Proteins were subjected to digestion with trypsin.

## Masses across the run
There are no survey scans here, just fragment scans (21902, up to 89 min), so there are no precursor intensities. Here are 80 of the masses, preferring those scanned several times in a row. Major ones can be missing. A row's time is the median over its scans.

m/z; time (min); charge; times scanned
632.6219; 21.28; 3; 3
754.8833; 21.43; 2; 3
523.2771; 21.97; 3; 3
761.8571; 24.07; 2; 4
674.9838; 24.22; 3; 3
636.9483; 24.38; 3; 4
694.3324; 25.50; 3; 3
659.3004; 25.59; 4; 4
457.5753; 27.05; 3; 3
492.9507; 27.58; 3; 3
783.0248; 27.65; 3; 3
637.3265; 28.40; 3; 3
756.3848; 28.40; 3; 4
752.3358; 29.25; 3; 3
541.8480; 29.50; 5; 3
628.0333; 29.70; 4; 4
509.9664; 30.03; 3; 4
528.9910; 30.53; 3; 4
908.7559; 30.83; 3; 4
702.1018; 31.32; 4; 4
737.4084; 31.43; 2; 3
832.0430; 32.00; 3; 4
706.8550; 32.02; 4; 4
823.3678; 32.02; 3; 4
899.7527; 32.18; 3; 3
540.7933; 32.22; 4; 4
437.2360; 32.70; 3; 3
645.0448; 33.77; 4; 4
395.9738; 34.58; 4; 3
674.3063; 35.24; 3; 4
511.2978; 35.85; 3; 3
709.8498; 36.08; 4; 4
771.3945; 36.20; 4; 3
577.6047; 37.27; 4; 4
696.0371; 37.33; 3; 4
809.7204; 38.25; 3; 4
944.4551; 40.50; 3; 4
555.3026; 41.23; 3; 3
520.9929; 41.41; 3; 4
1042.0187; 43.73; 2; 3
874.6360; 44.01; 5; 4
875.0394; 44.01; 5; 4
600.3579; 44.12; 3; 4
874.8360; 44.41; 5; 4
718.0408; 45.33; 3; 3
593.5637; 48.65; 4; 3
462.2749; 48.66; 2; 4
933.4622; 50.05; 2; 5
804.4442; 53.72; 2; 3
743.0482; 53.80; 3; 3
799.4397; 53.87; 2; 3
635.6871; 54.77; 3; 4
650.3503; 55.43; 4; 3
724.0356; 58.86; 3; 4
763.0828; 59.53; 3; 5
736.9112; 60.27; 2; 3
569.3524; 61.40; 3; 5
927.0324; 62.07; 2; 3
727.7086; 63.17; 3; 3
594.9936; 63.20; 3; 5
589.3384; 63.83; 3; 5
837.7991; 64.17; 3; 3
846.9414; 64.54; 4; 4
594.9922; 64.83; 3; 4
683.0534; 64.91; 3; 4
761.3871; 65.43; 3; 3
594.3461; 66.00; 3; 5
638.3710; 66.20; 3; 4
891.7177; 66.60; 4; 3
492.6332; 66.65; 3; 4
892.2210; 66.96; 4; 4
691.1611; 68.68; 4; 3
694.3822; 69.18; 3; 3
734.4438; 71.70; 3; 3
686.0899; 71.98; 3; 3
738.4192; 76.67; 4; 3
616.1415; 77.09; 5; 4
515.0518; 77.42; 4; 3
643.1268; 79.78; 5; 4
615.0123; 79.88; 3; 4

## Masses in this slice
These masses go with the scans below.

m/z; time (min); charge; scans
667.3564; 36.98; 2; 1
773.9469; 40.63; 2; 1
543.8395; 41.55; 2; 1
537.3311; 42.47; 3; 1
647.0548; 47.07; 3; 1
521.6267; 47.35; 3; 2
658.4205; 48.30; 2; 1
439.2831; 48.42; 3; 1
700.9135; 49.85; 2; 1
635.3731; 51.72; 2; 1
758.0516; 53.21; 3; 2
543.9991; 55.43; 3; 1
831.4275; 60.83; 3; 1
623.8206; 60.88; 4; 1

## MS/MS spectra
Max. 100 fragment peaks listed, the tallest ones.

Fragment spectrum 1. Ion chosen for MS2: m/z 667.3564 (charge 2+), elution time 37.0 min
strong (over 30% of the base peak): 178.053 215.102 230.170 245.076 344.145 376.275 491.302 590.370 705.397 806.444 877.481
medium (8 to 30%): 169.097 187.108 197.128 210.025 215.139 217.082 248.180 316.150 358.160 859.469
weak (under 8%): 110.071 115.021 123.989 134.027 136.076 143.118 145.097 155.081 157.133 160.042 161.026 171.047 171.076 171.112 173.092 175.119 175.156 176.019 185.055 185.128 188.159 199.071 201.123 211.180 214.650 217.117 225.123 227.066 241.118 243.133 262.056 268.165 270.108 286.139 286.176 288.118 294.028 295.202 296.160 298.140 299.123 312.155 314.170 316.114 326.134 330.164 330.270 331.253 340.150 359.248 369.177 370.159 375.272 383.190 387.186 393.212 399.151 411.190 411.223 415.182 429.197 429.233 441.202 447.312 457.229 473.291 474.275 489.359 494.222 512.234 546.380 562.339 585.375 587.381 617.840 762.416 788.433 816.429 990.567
Best candidate: VDEIATDVDK(+229.16) (prob. 99%)
Peak assignments: 145.097 = AT-28 internal; 155.081 = AT-18 internal; 157.133 = IA-28 internal; 173.092 = AT internal; 185.128 = IA internal; 187.108 = a2; 199.071 = TD-18 internal; 215.102 = b2; 215.139 = EI-28 internal; 217.082 = TD internal; 225.123 = EI-18 internal; 227.066 = DE-18 internal; 230.170 = cleaved tag; 243.133 = EI internal; 245.076 = DE internal; 268.165 = IAT-18 internal; 270.108 = ATD-18 internal; 286.176 = IAT internal; 288.118 = ATD internal; 296.160 = EIA-18 internal; 314.170 = EIA internal; 316.150 = a3; 326.134 = b3-18; 340.150 = DEI-18 internal; 344.145 = b3; 358.160 = DEI internal; 359.248 = y1-17; 376.275 = y1; 387.186 = ATDV internal; 429.197 = DEIA internal; 429.233 = a4; 457.229 = b4; 473.291 = y2-18; 474.275 = y2-17; 491.302 = y2; 590.370 = y3; 705.397 = y4; 788.433 = y5-18; 806.444 = y5; 859.469 = y6-18; 877.481 = y6; 990.567 = y7

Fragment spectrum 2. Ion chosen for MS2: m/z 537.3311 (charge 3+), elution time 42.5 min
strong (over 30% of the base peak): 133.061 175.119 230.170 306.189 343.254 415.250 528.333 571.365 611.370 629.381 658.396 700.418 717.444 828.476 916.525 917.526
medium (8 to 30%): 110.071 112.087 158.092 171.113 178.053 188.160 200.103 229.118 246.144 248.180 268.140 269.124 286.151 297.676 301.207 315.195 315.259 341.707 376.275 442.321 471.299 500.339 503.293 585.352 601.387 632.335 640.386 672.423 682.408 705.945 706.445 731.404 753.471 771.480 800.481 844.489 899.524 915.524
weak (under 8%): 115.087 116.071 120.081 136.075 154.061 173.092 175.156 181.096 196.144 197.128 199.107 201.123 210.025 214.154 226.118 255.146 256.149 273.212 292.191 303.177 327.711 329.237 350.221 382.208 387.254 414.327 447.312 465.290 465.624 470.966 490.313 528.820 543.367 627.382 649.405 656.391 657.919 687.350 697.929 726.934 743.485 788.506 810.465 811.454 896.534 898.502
Best candidate: no reliable match

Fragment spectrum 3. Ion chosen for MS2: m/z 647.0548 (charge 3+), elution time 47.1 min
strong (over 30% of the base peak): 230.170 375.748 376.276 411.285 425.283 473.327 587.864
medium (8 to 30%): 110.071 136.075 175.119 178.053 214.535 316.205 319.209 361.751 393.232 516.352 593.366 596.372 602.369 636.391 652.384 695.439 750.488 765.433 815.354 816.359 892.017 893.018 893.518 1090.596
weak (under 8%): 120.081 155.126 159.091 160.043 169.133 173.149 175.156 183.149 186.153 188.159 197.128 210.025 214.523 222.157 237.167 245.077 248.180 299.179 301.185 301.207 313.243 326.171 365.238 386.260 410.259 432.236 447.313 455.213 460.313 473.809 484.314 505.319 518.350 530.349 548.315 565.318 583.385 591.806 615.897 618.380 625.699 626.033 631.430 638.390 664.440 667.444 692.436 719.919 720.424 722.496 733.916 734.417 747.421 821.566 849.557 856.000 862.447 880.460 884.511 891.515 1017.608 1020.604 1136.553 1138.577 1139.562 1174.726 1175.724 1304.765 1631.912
Best candidate: (+229.16)-YK(+229.16)VPLDEYPK(+229.16) (prob. 99%)
Peak assignments: 136.075 = Y immonium; 169.133 = VP-28 internal; 197.128 = VP internal; 230.170 = cleaved tag; 237.167 = y2^2+; 245.077 = DE internal; 326.171 = PLD internal; 365.238 = a1; 375.748 = b2^2+; 376.276 = y1; 393.232 = b1; 425.283 = b3^2+; 455.213 = PLDE internal; 473.327 = y2; 473.809 = b4^2+; 530.349 = b5^2+; 587.864 = b6^2+; 618.380 = y3-18; 636.391 = y3; 652.384 = b7^2+; 722.496 = a2; 733.916 = b8^2+; 747.421 = y4-18; 750.488 = b2; 765.433 = y4; 821.566 = a3; 849.557 = b3; 862.447 = y5-18; 880.460 = y5; 1090.596 = y7; 1174.726 = b6; 1175.724 = b6 13C

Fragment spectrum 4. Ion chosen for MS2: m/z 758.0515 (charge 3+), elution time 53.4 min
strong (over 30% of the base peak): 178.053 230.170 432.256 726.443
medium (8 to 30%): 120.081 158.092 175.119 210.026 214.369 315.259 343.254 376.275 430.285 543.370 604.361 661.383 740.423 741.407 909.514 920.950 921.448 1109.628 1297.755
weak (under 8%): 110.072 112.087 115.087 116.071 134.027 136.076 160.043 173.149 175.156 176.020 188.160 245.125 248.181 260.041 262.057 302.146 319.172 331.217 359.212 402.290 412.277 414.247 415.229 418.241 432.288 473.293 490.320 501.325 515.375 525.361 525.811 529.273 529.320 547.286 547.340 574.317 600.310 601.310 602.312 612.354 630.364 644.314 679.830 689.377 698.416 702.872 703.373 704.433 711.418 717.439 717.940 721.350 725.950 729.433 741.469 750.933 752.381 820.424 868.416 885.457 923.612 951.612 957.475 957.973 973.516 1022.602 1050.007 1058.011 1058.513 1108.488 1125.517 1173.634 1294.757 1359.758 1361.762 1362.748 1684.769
Best candidate: (+229.16)-EGLTVFRDQEFSSDLGSR (prob. 99%)
Peak assignments: 112.087 = R-17 immonium; 120.081 = F immonium; 158.092 = y1-17; 175.119 = y1; 230.170 = cleaved tag; 245.125 = y2-17; 302.146 = y3-17; 319.172 = y3; 331.217 = a1; 359.212 = b1; 414.247 = y4-18; 415.229 = y4-17; 432.256 = y4; 501.325 = a3; 529.273 = y5-18; 529.320 = b3; 547.286 = y5; 574.317 = b8^2+; 612.354 = b4-18; 630.364 = b4; 702.872 = b10^2+; 703.373 = b10^2+ 13C; 711.418 = b5-18; 721.350 = y7; 729.433 = b5; 752.381 = precursor-17^3+; 868.416 = y8; 920.950 = b14^2+; 921.448 = b14^2+ 13C; 957.475 = y17^2+; 957.973 = y17^2+ 13C; 1108.488 = y10-17; 1125.517 = y10

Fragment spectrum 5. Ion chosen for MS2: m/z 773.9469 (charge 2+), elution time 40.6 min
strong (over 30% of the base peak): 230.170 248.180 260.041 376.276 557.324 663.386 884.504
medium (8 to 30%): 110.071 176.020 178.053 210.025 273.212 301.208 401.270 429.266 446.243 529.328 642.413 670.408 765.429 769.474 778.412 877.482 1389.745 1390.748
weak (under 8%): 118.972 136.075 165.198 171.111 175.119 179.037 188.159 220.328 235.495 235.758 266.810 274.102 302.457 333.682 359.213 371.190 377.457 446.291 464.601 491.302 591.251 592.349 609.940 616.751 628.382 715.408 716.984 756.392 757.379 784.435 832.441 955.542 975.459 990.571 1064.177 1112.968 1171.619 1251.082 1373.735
Best candidate: (+229.16)-AQQIVDATDK(+229.16) (prob. 99%)
Peak assignments: 230.170 = cleaved tag; 273.212 = a1; 301.208 = b1; 376.276 = y1; 401.270 = a2; 429.266 = b2; 491.302 = y2; 529.328 = a3; 557.324 = b3; 592.349 = y3; 642.413 = a4; 663.386 = y4; 670.408 = b4; 765.429 = precursor-17^2+; 769.474 = b5; 778.412 = y5; 877.482 = y6; 884.504 = b6; 955.542 = b7; 990.571 = y7; 1171.619 = b9

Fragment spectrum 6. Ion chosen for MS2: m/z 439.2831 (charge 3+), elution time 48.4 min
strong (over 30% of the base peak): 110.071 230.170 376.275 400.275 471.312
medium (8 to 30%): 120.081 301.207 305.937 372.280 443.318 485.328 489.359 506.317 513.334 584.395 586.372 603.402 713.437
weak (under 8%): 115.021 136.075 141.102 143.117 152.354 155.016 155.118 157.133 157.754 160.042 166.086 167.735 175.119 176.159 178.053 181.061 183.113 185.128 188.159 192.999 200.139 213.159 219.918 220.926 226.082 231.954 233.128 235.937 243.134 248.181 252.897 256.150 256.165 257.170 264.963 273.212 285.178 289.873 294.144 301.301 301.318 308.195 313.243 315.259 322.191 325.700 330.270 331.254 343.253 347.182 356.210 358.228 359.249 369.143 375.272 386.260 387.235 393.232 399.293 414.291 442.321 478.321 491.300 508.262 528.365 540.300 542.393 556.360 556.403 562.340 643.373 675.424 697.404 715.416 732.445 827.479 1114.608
Best candidate: (+229.16)-AVAIENLK(+229.16) (prob. 99%)
Peak assignments: 157.133 = AI-28 internal; 185.128 = AI internal; 230.170 = cleaved tag; 243.134 = IE internal; 273.212 = a1; 301.207 = b1; 359.249 = y1-17; 372.280 = a2; 376.275 = y1; 400.275 = b2; 443.318 = a3; 471.312 = b3; 489.359 = y2; 556.403 = a4; 584.395 = b4; 586.372 = y3-17; 603.402 = y3; 713.437 = b5; 715.416 = y4-17; 732.445 = y4; 827.479 = b6

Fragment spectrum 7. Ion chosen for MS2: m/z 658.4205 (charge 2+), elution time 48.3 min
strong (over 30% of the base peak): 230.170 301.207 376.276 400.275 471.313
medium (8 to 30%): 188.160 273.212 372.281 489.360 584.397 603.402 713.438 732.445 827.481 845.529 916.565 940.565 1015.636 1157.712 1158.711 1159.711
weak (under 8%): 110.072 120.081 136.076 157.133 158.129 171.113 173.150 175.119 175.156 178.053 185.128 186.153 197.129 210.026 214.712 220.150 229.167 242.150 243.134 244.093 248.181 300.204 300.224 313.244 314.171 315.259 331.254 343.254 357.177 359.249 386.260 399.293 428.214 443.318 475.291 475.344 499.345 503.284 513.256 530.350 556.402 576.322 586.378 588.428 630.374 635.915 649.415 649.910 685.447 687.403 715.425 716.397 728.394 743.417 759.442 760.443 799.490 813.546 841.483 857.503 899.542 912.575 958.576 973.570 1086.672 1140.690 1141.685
The same neutral mass as scan 6, at another charge and at about the same time. The peaks in common include scan 6's b3, b4, b5, b6, y1, y2, y3 and y4.
Best candidate: (+229.16)-AVAIENLK(+229.16) (prob. 99%)
Peak assignments: 157.133 = AI-28 internal; 171.113 = VA internal; 185.128 = AI internal; 230.170 = cleaved tag; 243.134 = IE internal; 244.093 = EN internal; 273.212 = a1; 301.207 = b1; 314.171 = AIE internal; 357.177 = IEN internal; 359.249 = y1-17; 372.281 = a2; 376.276 = y1; 400.275 = b2; 428.214 = AIEN internal; 443.318 = a3; 471.313 = b3; 489.360 = y2; 556.402 = a4; 584.397 = b4; 586.378 = y3-17; 603.402 = y3; 649.415 = precursor-18^2+; 649.910 = precursor-17^2+; 685.447 = a5; 713.438 = b5; 715.425 = y4-17; 732.445 = y4; 799.490 = a6; 827.481 = b6; 845.529 = y5; 899.542 = y6-17; 912.575 = a7; 916.565 = y6; 940.565 = b7; 1015.636 = y7

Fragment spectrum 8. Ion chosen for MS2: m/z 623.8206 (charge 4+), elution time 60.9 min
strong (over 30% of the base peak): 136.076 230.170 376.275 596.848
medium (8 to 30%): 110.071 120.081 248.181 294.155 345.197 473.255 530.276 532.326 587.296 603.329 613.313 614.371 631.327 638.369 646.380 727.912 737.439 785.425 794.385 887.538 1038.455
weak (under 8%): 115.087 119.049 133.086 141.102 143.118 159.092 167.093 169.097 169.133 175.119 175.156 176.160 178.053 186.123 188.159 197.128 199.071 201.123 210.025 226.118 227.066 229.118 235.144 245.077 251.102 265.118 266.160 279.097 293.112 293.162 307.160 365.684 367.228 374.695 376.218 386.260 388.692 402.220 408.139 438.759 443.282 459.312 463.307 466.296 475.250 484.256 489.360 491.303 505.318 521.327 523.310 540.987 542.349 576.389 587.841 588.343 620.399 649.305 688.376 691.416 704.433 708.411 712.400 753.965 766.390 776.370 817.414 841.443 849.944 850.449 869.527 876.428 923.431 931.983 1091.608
Best candidate: (+229.16)-DQGTYEDYVEGLRVFDK(+229.16) (prob. 99%)
Peak assignments: 120.081 = F immonium; 136.076 = Y immonium; 201.123 = VE-28 internal; 227.066 = ED-18 internal; 229.118 = VE internal; 230.170 = cleaved tag; 245.077 = ED internal; 251.102 = DY-28 internal; 265.118 = TY internal; 279.097 = DY internal; 293.112 = YE internal; 345.197 = b1; 376.275 = y1; 408.139 = YED internal; 438.759 = y5-17^2+; 473.255 = b2; 491.303 = y2; 530.276 = b3; 532.326 = y7^2+; 587.841 = y8-18^2+; 588.343 = y8-18^2+ 13C; 596.848 = y8^2+; 603.329 = a4; 613.313 = b4-18; 631.327 = b4; 638.369 = y3; 646.380 = y9^2+; 727.912 = y10^2+; 737.439 = y4; 766.390 = a5; 776.370 = b5-18; 785.425 = y11^2+; 794.385 = b5; 849.944 = y12^2+; 850.449 = y12^2+ 13C; 923.431 = b6; 1038.455 = b7

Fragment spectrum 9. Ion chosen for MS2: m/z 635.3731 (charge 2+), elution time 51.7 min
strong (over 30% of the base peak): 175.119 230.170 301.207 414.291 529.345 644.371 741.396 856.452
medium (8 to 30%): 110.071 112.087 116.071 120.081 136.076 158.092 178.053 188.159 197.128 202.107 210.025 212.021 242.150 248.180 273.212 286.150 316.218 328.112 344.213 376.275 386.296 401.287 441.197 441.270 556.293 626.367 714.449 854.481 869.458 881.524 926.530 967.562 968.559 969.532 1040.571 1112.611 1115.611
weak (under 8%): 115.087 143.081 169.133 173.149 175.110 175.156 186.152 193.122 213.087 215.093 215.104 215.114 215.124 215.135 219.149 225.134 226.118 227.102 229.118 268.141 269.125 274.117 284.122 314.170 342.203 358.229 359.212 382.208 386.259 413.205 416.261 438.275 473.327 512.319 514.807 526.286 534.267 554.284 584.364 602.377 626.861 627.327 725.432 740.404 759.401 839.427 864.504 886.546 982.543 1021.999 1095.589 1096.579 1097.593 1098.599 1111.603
Best candidate: (+229.16)-ALPDDLLQR (prob. 99%)
Peak assignments: 112.087 = R-17 immonium; 158.092 = y1-17; 175.119 = y1; 213.087 = PD internal; 229.118 = DL internal; 230.170 = cleaved tag; 242.150 = LQ internal; 273.212 = a1; 286.150 = y2-17; 301.207 = b1; 328.112 = PDD internal; 342.203 = DLL internal; 386.296 = a2; 414.291 = b2; 416.261 = y3; 441.197 = LPDD internal; 512.319 = y4-17; 529.345 = y4; 554.284 = PDDLL internal; 626.367 = b4; 626.861 = precursor-17^2+; 644.371 = y5; 741.396 = b5; 759.401 = y6; 839.427 = y7-17; 854.481 = b6; 856.452 = y7; 967.562 = b7; 968.559 = b7 13C; 969.532 = y8

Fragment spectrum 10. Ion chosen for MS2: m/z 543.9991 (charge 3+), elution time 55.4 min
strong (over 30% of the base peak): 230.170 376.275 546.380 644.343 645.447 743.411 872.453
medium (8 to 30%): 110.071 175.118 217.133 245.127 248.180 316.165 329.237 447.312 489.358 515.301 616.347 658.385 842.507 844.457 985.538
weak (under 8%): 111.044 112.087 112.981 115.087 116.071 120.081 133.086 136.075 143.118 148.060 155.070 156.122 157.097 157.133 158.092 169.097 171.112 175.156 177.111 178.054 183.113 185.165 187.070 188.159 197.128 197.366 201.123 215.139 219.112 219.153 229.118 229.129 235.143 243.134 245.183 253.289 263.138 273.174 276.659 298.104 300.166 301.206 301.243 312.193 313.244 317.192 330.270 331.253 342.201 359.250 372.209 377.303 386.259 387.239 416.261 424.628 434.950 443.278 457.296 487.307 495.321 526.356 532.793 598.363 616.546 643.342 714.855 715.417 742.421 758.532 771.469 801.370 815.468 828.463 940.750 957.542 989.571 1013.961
Best candidate: (+229.16)-VGEEVEIVGIK(+229.16) (prob. 99%)
Peak assignments: 143.118 = GI-28 internal; 157.097 = VG internal; 171.112 = GI internal; 187.070 = GE internal; 201.123 = EV-28 internal; 215.139 = EI-28 internal; 229.118 = EV internal; 230.170 = cleaved tag; 243.134 = EI internal; 245.183 = y2^2+; 301.243 = a1; 329.237 = b1; 342.201 = VEI internal; 359.250 = y1-17; 376.275 = y1; 386.259 = b2; 487.307 = a3; 489.358 = y2; 515.301 = b3; 546.380 = y3; 616.347 = a4; 644.343 = b4; 645.447 = y4; 715.417 = a5; 743.411 = b5; 758.532 = y5; 844.457 = a6; 872.453 = b6; 957.542 = a7; 985.538 = b7

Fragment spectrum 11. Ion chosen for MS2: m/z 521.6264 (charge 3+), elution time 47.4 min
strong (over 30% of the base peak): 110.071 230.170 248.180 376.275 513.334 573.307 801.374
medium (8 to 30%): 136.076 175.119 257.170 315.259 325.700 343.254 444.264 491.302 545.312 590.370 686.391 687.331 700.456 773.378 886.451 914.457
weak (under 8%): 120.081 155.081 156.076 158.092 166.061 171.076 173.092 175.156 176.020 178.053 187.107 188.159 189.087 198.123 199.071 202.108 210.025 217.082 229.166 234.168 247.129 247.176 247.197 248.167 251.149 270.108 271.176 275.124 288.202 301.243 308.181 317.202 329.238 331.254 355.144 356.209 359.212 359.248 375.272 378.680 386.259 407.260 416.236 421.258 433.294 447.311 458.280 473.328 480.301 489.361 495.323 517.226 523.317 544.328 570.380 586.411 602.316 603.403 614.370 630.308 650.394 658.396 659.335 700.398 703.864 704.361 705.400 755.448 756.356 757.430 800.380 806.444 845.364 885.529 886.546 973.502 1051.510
Relative to scan 1, the neutral mass is about 229.16 Da heavier. The peaks in common include scan 1's y1, y2, y3, y4 and y5. Shifted by that mass: that scan's b2 to 444.264, b3 to 573.307, b4 to 686.391.
Best candidate: (+229.16)-VDEIATDVDK(+229.16) (prob. 99%)
Peak assignments: 230.170 = cleaved tag; 301.243 = a1; 329.238 = b1; 359.248 = y1-17; 376.275 = y1; 444.264 = b2; 491.302 = y2; 545.312 = a3; 573.307 = b3; 590.370 = y3; 658.396 = a4; 686.391 = b4; 705.400 = y4; 757.430 = b5; 806.444 = y5; 973.502 = b7

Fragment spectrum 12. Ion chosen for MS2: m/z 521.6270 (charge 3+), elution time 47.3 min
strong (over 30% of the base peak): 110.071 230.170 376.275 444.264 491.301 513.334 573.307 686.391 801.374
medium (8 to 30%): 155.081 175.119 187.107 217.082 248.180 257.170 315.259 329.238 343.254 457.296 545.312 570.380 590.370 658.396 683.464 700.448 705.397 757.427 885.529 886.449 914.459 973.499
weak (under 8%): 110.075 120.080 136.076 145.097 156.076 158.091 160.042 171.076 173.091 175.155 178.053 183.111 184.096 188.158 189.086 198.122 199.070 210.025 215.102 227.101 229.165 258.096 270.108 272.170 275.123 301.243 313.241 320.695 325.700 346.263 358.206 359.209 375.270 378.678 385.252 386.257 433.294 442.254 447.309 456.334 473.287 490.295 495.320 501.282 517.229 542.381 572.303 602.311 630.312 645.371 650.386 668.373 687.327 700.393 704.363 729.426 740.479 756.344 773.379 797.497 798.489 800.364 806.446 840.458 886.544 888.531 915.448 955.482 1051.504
Same precursor as scan 11 and at about the same time. The peaks in common include that scan's b4, b5, b7, y1, y2, y3, y4 and y5.
Best candidate: (+229.16)-VDEIATDVDK(+229.16) (prob. 99%)
Peak assignments: 145.097 = AT-28 internal; 155.081 = AT-18 internal; 173.091 = AT internal; 187.107 = DV-28 internal; 189.086 = TD-28 internal; 199.070 = TD-18 internal; 215.102 = DV internal; 217.082 = TD internal; 230.170 = cleaved tag; 301.243 = a1; 329.238 = b1; 376.275 = y1; 444.264 = b2; 473.287 = y2-18; 491.301 = y2; 545.312 = a3; 573.307 = b3; 590.370 = y3; 658.396 = a4; 668.373 = b4-18; 686.391 = b4; 705.397 = y4; 757.427 = b5; 806.446 = y5; 840.458 = b6-18; 973.499 = b7

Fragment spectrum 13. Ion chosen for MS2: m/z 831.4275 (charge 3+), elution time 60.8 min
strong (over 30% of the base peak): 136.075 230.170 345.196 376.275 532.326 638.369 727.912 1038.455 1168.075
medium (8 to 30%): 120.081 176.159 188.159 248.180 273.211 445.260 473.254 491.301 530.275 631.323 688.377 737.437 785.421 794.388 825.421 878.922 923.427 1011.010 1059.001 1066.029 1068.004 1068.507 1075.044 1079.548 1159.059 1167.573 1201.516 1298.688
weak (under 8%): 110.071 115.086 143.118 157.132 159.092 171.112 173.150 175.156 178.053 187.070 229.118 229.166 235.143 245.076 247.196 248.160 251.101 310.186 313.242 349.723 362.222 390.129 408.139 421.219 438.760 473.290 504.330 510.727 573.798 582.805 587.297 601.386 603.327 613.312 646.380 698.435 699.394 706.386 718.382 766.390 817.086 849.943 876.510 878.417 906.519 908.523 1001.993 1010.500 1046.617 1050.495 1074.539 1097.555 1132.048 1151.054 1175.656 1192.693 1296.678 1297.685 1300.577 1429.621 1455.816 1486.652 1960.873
Same neutral mass as scan 8, at another charge and at about the same time. Shared peaks include scan 8's y2, y3, y4, y7^2+, y9^2+, y10^2+, y11^2+ and y12^2+.
Best candidate: (+229.16)-DQGTYEDYVEGLRVFDK(+229.16) (prob. 99%)
Peak assignments: 120.081 = F immonium; 136.075 = Y immonium; 143.118 = GL-28 internal; 171.112 = GL internal; 187.070 = EG internal; 229.118 = VE internal; 230.170 = cleaved tag; 245.076 = ED internal; 345.196 = b1; 376.275 = y1; 390.129 = YED-18 internal; 408.139 = YED internal; 438.760 = y5-17^2+; 445.260 = a2; 473.254 = b2; 473.290 = y2-18; 491.301 = y2; 530.275 = b3; 532.326 = y7^2+; 603.327 = a4; 613.312 = b4-18; 631.323 = b4; 638.369 = y3; 646.380 = y9^2+; 727.912 = y10^2+; 737.437 = y4; 766.390 = a5; 785.421 = y11^2+; 794.388 = b5; 825.421 = precursor-18^3+; 849.943 = y12^2+; 876.510 = y5-17; 878.417 = b13^2+; 878.922 = b13^2+ 13C; 923.427 = b6; 1001.993 = y15-17^2+; 1038.455 = b7; 1046.617 = y7-17; 1050.495 = b16-17^2+; 1059.001 = b16^2+; 1066.029 = y16-17^2+; 1074.539 = y16^2+; 1075.044 = y16^2+ 13C; 1175.656 = y8-17; 1192.693 = y8; 1201.516 = b8; 1300.577 = b9; 1429.621 = b10; 1486.652 = b11

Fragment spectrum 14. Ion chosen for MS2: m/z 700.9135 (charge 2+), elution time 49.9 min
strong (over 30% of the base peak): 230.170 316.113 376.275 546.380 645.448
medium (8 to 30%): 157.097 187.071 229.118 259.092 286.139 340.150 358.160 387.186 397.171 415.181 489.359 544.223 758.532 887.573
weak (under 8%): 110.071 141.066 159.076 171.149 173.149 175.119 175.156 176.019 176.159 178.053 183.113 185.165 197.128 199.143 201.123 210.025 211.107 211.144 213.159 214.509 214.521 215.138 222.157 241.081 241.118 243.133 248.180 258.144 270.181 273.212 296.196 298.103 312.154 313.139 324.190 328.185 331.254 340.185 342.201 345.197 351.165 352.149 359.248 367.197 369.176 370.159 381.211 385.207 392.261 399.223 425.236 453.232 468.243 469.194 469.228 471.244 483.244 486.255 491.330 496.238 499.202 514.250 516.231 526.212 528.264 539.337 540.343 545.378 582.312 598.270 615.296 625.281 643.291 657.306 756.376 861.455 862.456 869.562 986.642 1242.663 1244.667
Against scan 10, the neutral mass is about 229.16 Da lighter. Shared peaks include scan 10's y1, y2, y3, y4 and y5. Moved by the same mass: scan 10's b2 to 157.097, b3 to 286.139, b4 to 415.181, b5 to 514.250, b6 to 643.291.
Best candidate: VGEEVEIVGIK(+229.16) (prob. 99%)
Peak assignments: 157.097 = b2; 159.076 = GE-28 internal; 185.165 = IV-28 internal; 187.071 = GE internal; 201.123 = EV-28 internal; 211.107 = EV-18 internal; 213.159 = IV internal; 215.138 = EI-28 internal; 229.118 = EV internal; 230.170 = cleaved tag; 241.081 = EE-18 internal; 243.133 = EI internal; 258.144 = a3; 259.092 = EE internal; 270.181 = IVG internal; 286.139 = b3; 298.103 = GEE-18 internal; 316.113 = GEE internal; 324.190 = VEI-18 internal; 340.150 = EEV-18 internal; 342.201 = VEI internal; 358.160 = EEV internal; 359.248 = y1-17; 376.275 = y1; 387.186 = a4; 397.171 = b4-18; 399.223 = EIVG internal; 415.181 = b4; 471.244 = EVEI internal; 486.255 = a5; 489.359 = y2; 496.238 = b5-18; 514.250 = b5; 546.380 = y3; 615.296 = a6; 625.281 = b6-18; 643.291 = b6; 645.448 = y4; 756.376 = b7; 758.532 = y5; 869.562 = y6-18; 887.573 = y6; 986.642 = y7

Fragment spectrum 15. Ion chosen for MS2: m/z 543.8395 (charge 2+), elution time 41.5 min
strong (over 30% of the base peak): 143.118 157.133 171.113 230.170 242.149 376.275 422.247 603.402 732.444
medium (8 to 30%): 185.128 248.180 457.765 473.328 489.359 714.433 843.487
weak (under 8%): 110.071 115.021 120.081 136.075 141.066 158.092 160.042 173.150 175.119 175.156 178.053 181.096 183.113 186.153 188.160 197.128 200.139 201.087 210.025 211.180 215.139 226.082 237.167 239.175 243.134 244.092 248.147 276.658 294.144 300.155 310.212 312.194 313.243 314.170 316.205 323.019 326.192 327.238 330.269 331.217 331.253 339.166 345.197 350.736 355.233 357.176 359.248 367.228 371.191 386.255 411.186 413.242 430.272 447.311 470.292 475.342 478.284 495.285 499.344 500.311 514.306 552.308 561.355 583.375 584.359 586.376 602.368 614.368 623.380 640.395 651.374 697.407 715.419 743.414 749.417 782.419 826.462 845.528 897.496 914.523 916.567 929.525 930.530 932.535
Relative to scan 7, this peptide measures about 229.16 Da lighter. Shared peaks include scan 7's y1, y2, y3, y4, y5 and y6. Moved by the same mass: scan 7's b2 to 171.113, b3 to 242.149, b4 to 355.233.
Best candidate: AVAIENLK(+229.16) (prob. 98%)
Peak assignments: 143.118 = a2; 157.133 = AI-28 internal; 171.113 = b2; 185.128 = AI internal; 215.139 = IE-28 internal; 226.082 = EN-18 internal; 230.170 = cleaved tag; 242.149 = b3; 243.134 = IE internal; 244.092 = EN internal; 314.170 = AIE internal; 327.238 = a4; 339.166 = IEN-18 internal; 355.233 = b4; 357.176 = IEN internal; 359.248 = y1-17; 376.275 = y1; 489.359 = y2; 586.376 = y3-17; 603.402 = y3; 714.433 = y4-18; 715.419 = y4-17; 732.444 = y4; 845.528 = y5; 916.567 = y6

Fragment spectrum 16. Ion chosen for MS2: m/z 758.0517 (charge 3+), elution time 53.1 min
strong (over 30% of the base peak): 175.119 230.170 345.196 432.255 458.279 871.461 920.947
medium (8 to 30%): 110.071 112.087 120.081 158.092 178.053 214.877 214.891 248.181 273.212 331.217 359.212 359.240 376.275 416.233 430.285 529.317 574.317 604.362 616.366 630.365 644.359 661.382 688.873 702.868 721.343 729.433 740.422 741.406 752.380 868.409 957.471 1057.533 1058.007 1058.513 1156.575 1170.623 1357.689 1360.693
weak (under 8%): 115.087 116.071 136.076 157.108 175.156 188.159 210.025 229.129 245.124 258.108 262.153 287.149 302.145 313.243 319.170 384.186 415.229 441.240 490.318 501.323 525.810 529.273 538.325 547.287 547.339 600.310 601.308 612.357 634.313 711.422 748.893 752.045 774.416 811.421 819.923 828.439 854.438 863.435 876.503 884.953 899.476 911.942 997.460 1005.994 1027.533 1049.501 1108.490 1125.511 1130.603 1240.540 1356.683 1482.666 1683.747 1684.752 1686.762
The same precursor as scan 4 and at about the same time. The peaks in common include that scan's y1, y3, y4, y5, y7, y8, y10 and y17^2+.
Best candidate: (+229.16)-EGLTVFRDQEFSSDLGSR (prob. 99%)
Peak assignments: 112.087 = R-17 immonium; 120.081 = F immonium; 157.108 = y1-18; 158.092 = y1-17; 175.119 = y1; 230.170 = cleaved tag; 245.124 = y2-17; 258.108 = QE internal; 262.153 = y2; 302.145 = y3-17; 319.170 = y3; 331.217 = a1; 359.212 = b1; 415.229 = y4-17; 416.233 = b2; 432.255 = y4; 501.323 = a3; 529.273 = y5-18; 529.317 = b3; 547.287 = y5; 574.317 = b8^2+; 612.357 = b4-18; 630.365 = b4; 634.313 = y6; 702.868 = b10^2+; 711.422 = b5-18; 721.343 = y7; 729.433 = b5; 752.045 = precursor-18^3+; 752.380 = precursor-17^3+; 819.923 = b12^2+; 854.438 = b13-18^2+; 863.435 = b13^2+; 868.409 = y8; 876.503 = b6; 911.942 = b14-18^2+; 920.947 = b14^2+; 957.471 = y17^2+; 997.460 = y9; 1005.994 = b16^2+; 1108.490 = y10-17; 1125.511 = y10; 1130.603 = b8-17; 1240.540 = y11
Probably co-isolated: (+229.16)-DIWPSAQEIAR (2+), giving 359.240 = y3; 458.279 = b2; 644.359 = b3; 828.439 = b5; 871.461 = y8; 899.476 = b6; 1027.533 = b7; 1156.575 = b8; 1170.623 = y10

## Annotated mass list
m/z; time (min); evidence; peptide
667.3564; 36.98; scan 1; VDEIATDVDK(+229.16)
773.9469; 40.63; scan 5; (+229.16)-AQQIVDATDK(+229.16)
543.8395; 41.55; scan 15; AVAIENLK(+229.16)
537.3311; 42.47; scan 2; not assigned
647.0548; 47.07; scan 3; (+229.16)-YK(+229.16)VPLDEYPK(+229.16)
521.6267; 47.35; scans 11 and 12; (+229.16)-VDEIATDVDK(+229.16)
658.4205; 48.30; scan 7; (+229.16)-AVAIENLK(+229.16)
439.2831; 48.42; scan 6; (+229.16)-AVAIENLK(+229.16)
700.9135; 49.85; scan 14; VGEEVEIVGIK(+229.16)
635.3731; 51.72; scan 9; (+229.16)-ALPDDLLQR
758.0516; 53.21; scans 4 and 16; (+229.16)-EGLTVFRDQEFSSDLGSR
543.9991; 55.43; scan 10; (+229.16)-VGEEVEIVGIK(+229.16)
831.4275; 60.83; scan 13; (+229.16)-DQGTYEDYVEGLRVFDK(+229.16)
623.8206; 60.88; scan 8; (+229.16)-DQGTYEDYVEGLRVFDK(+229.16)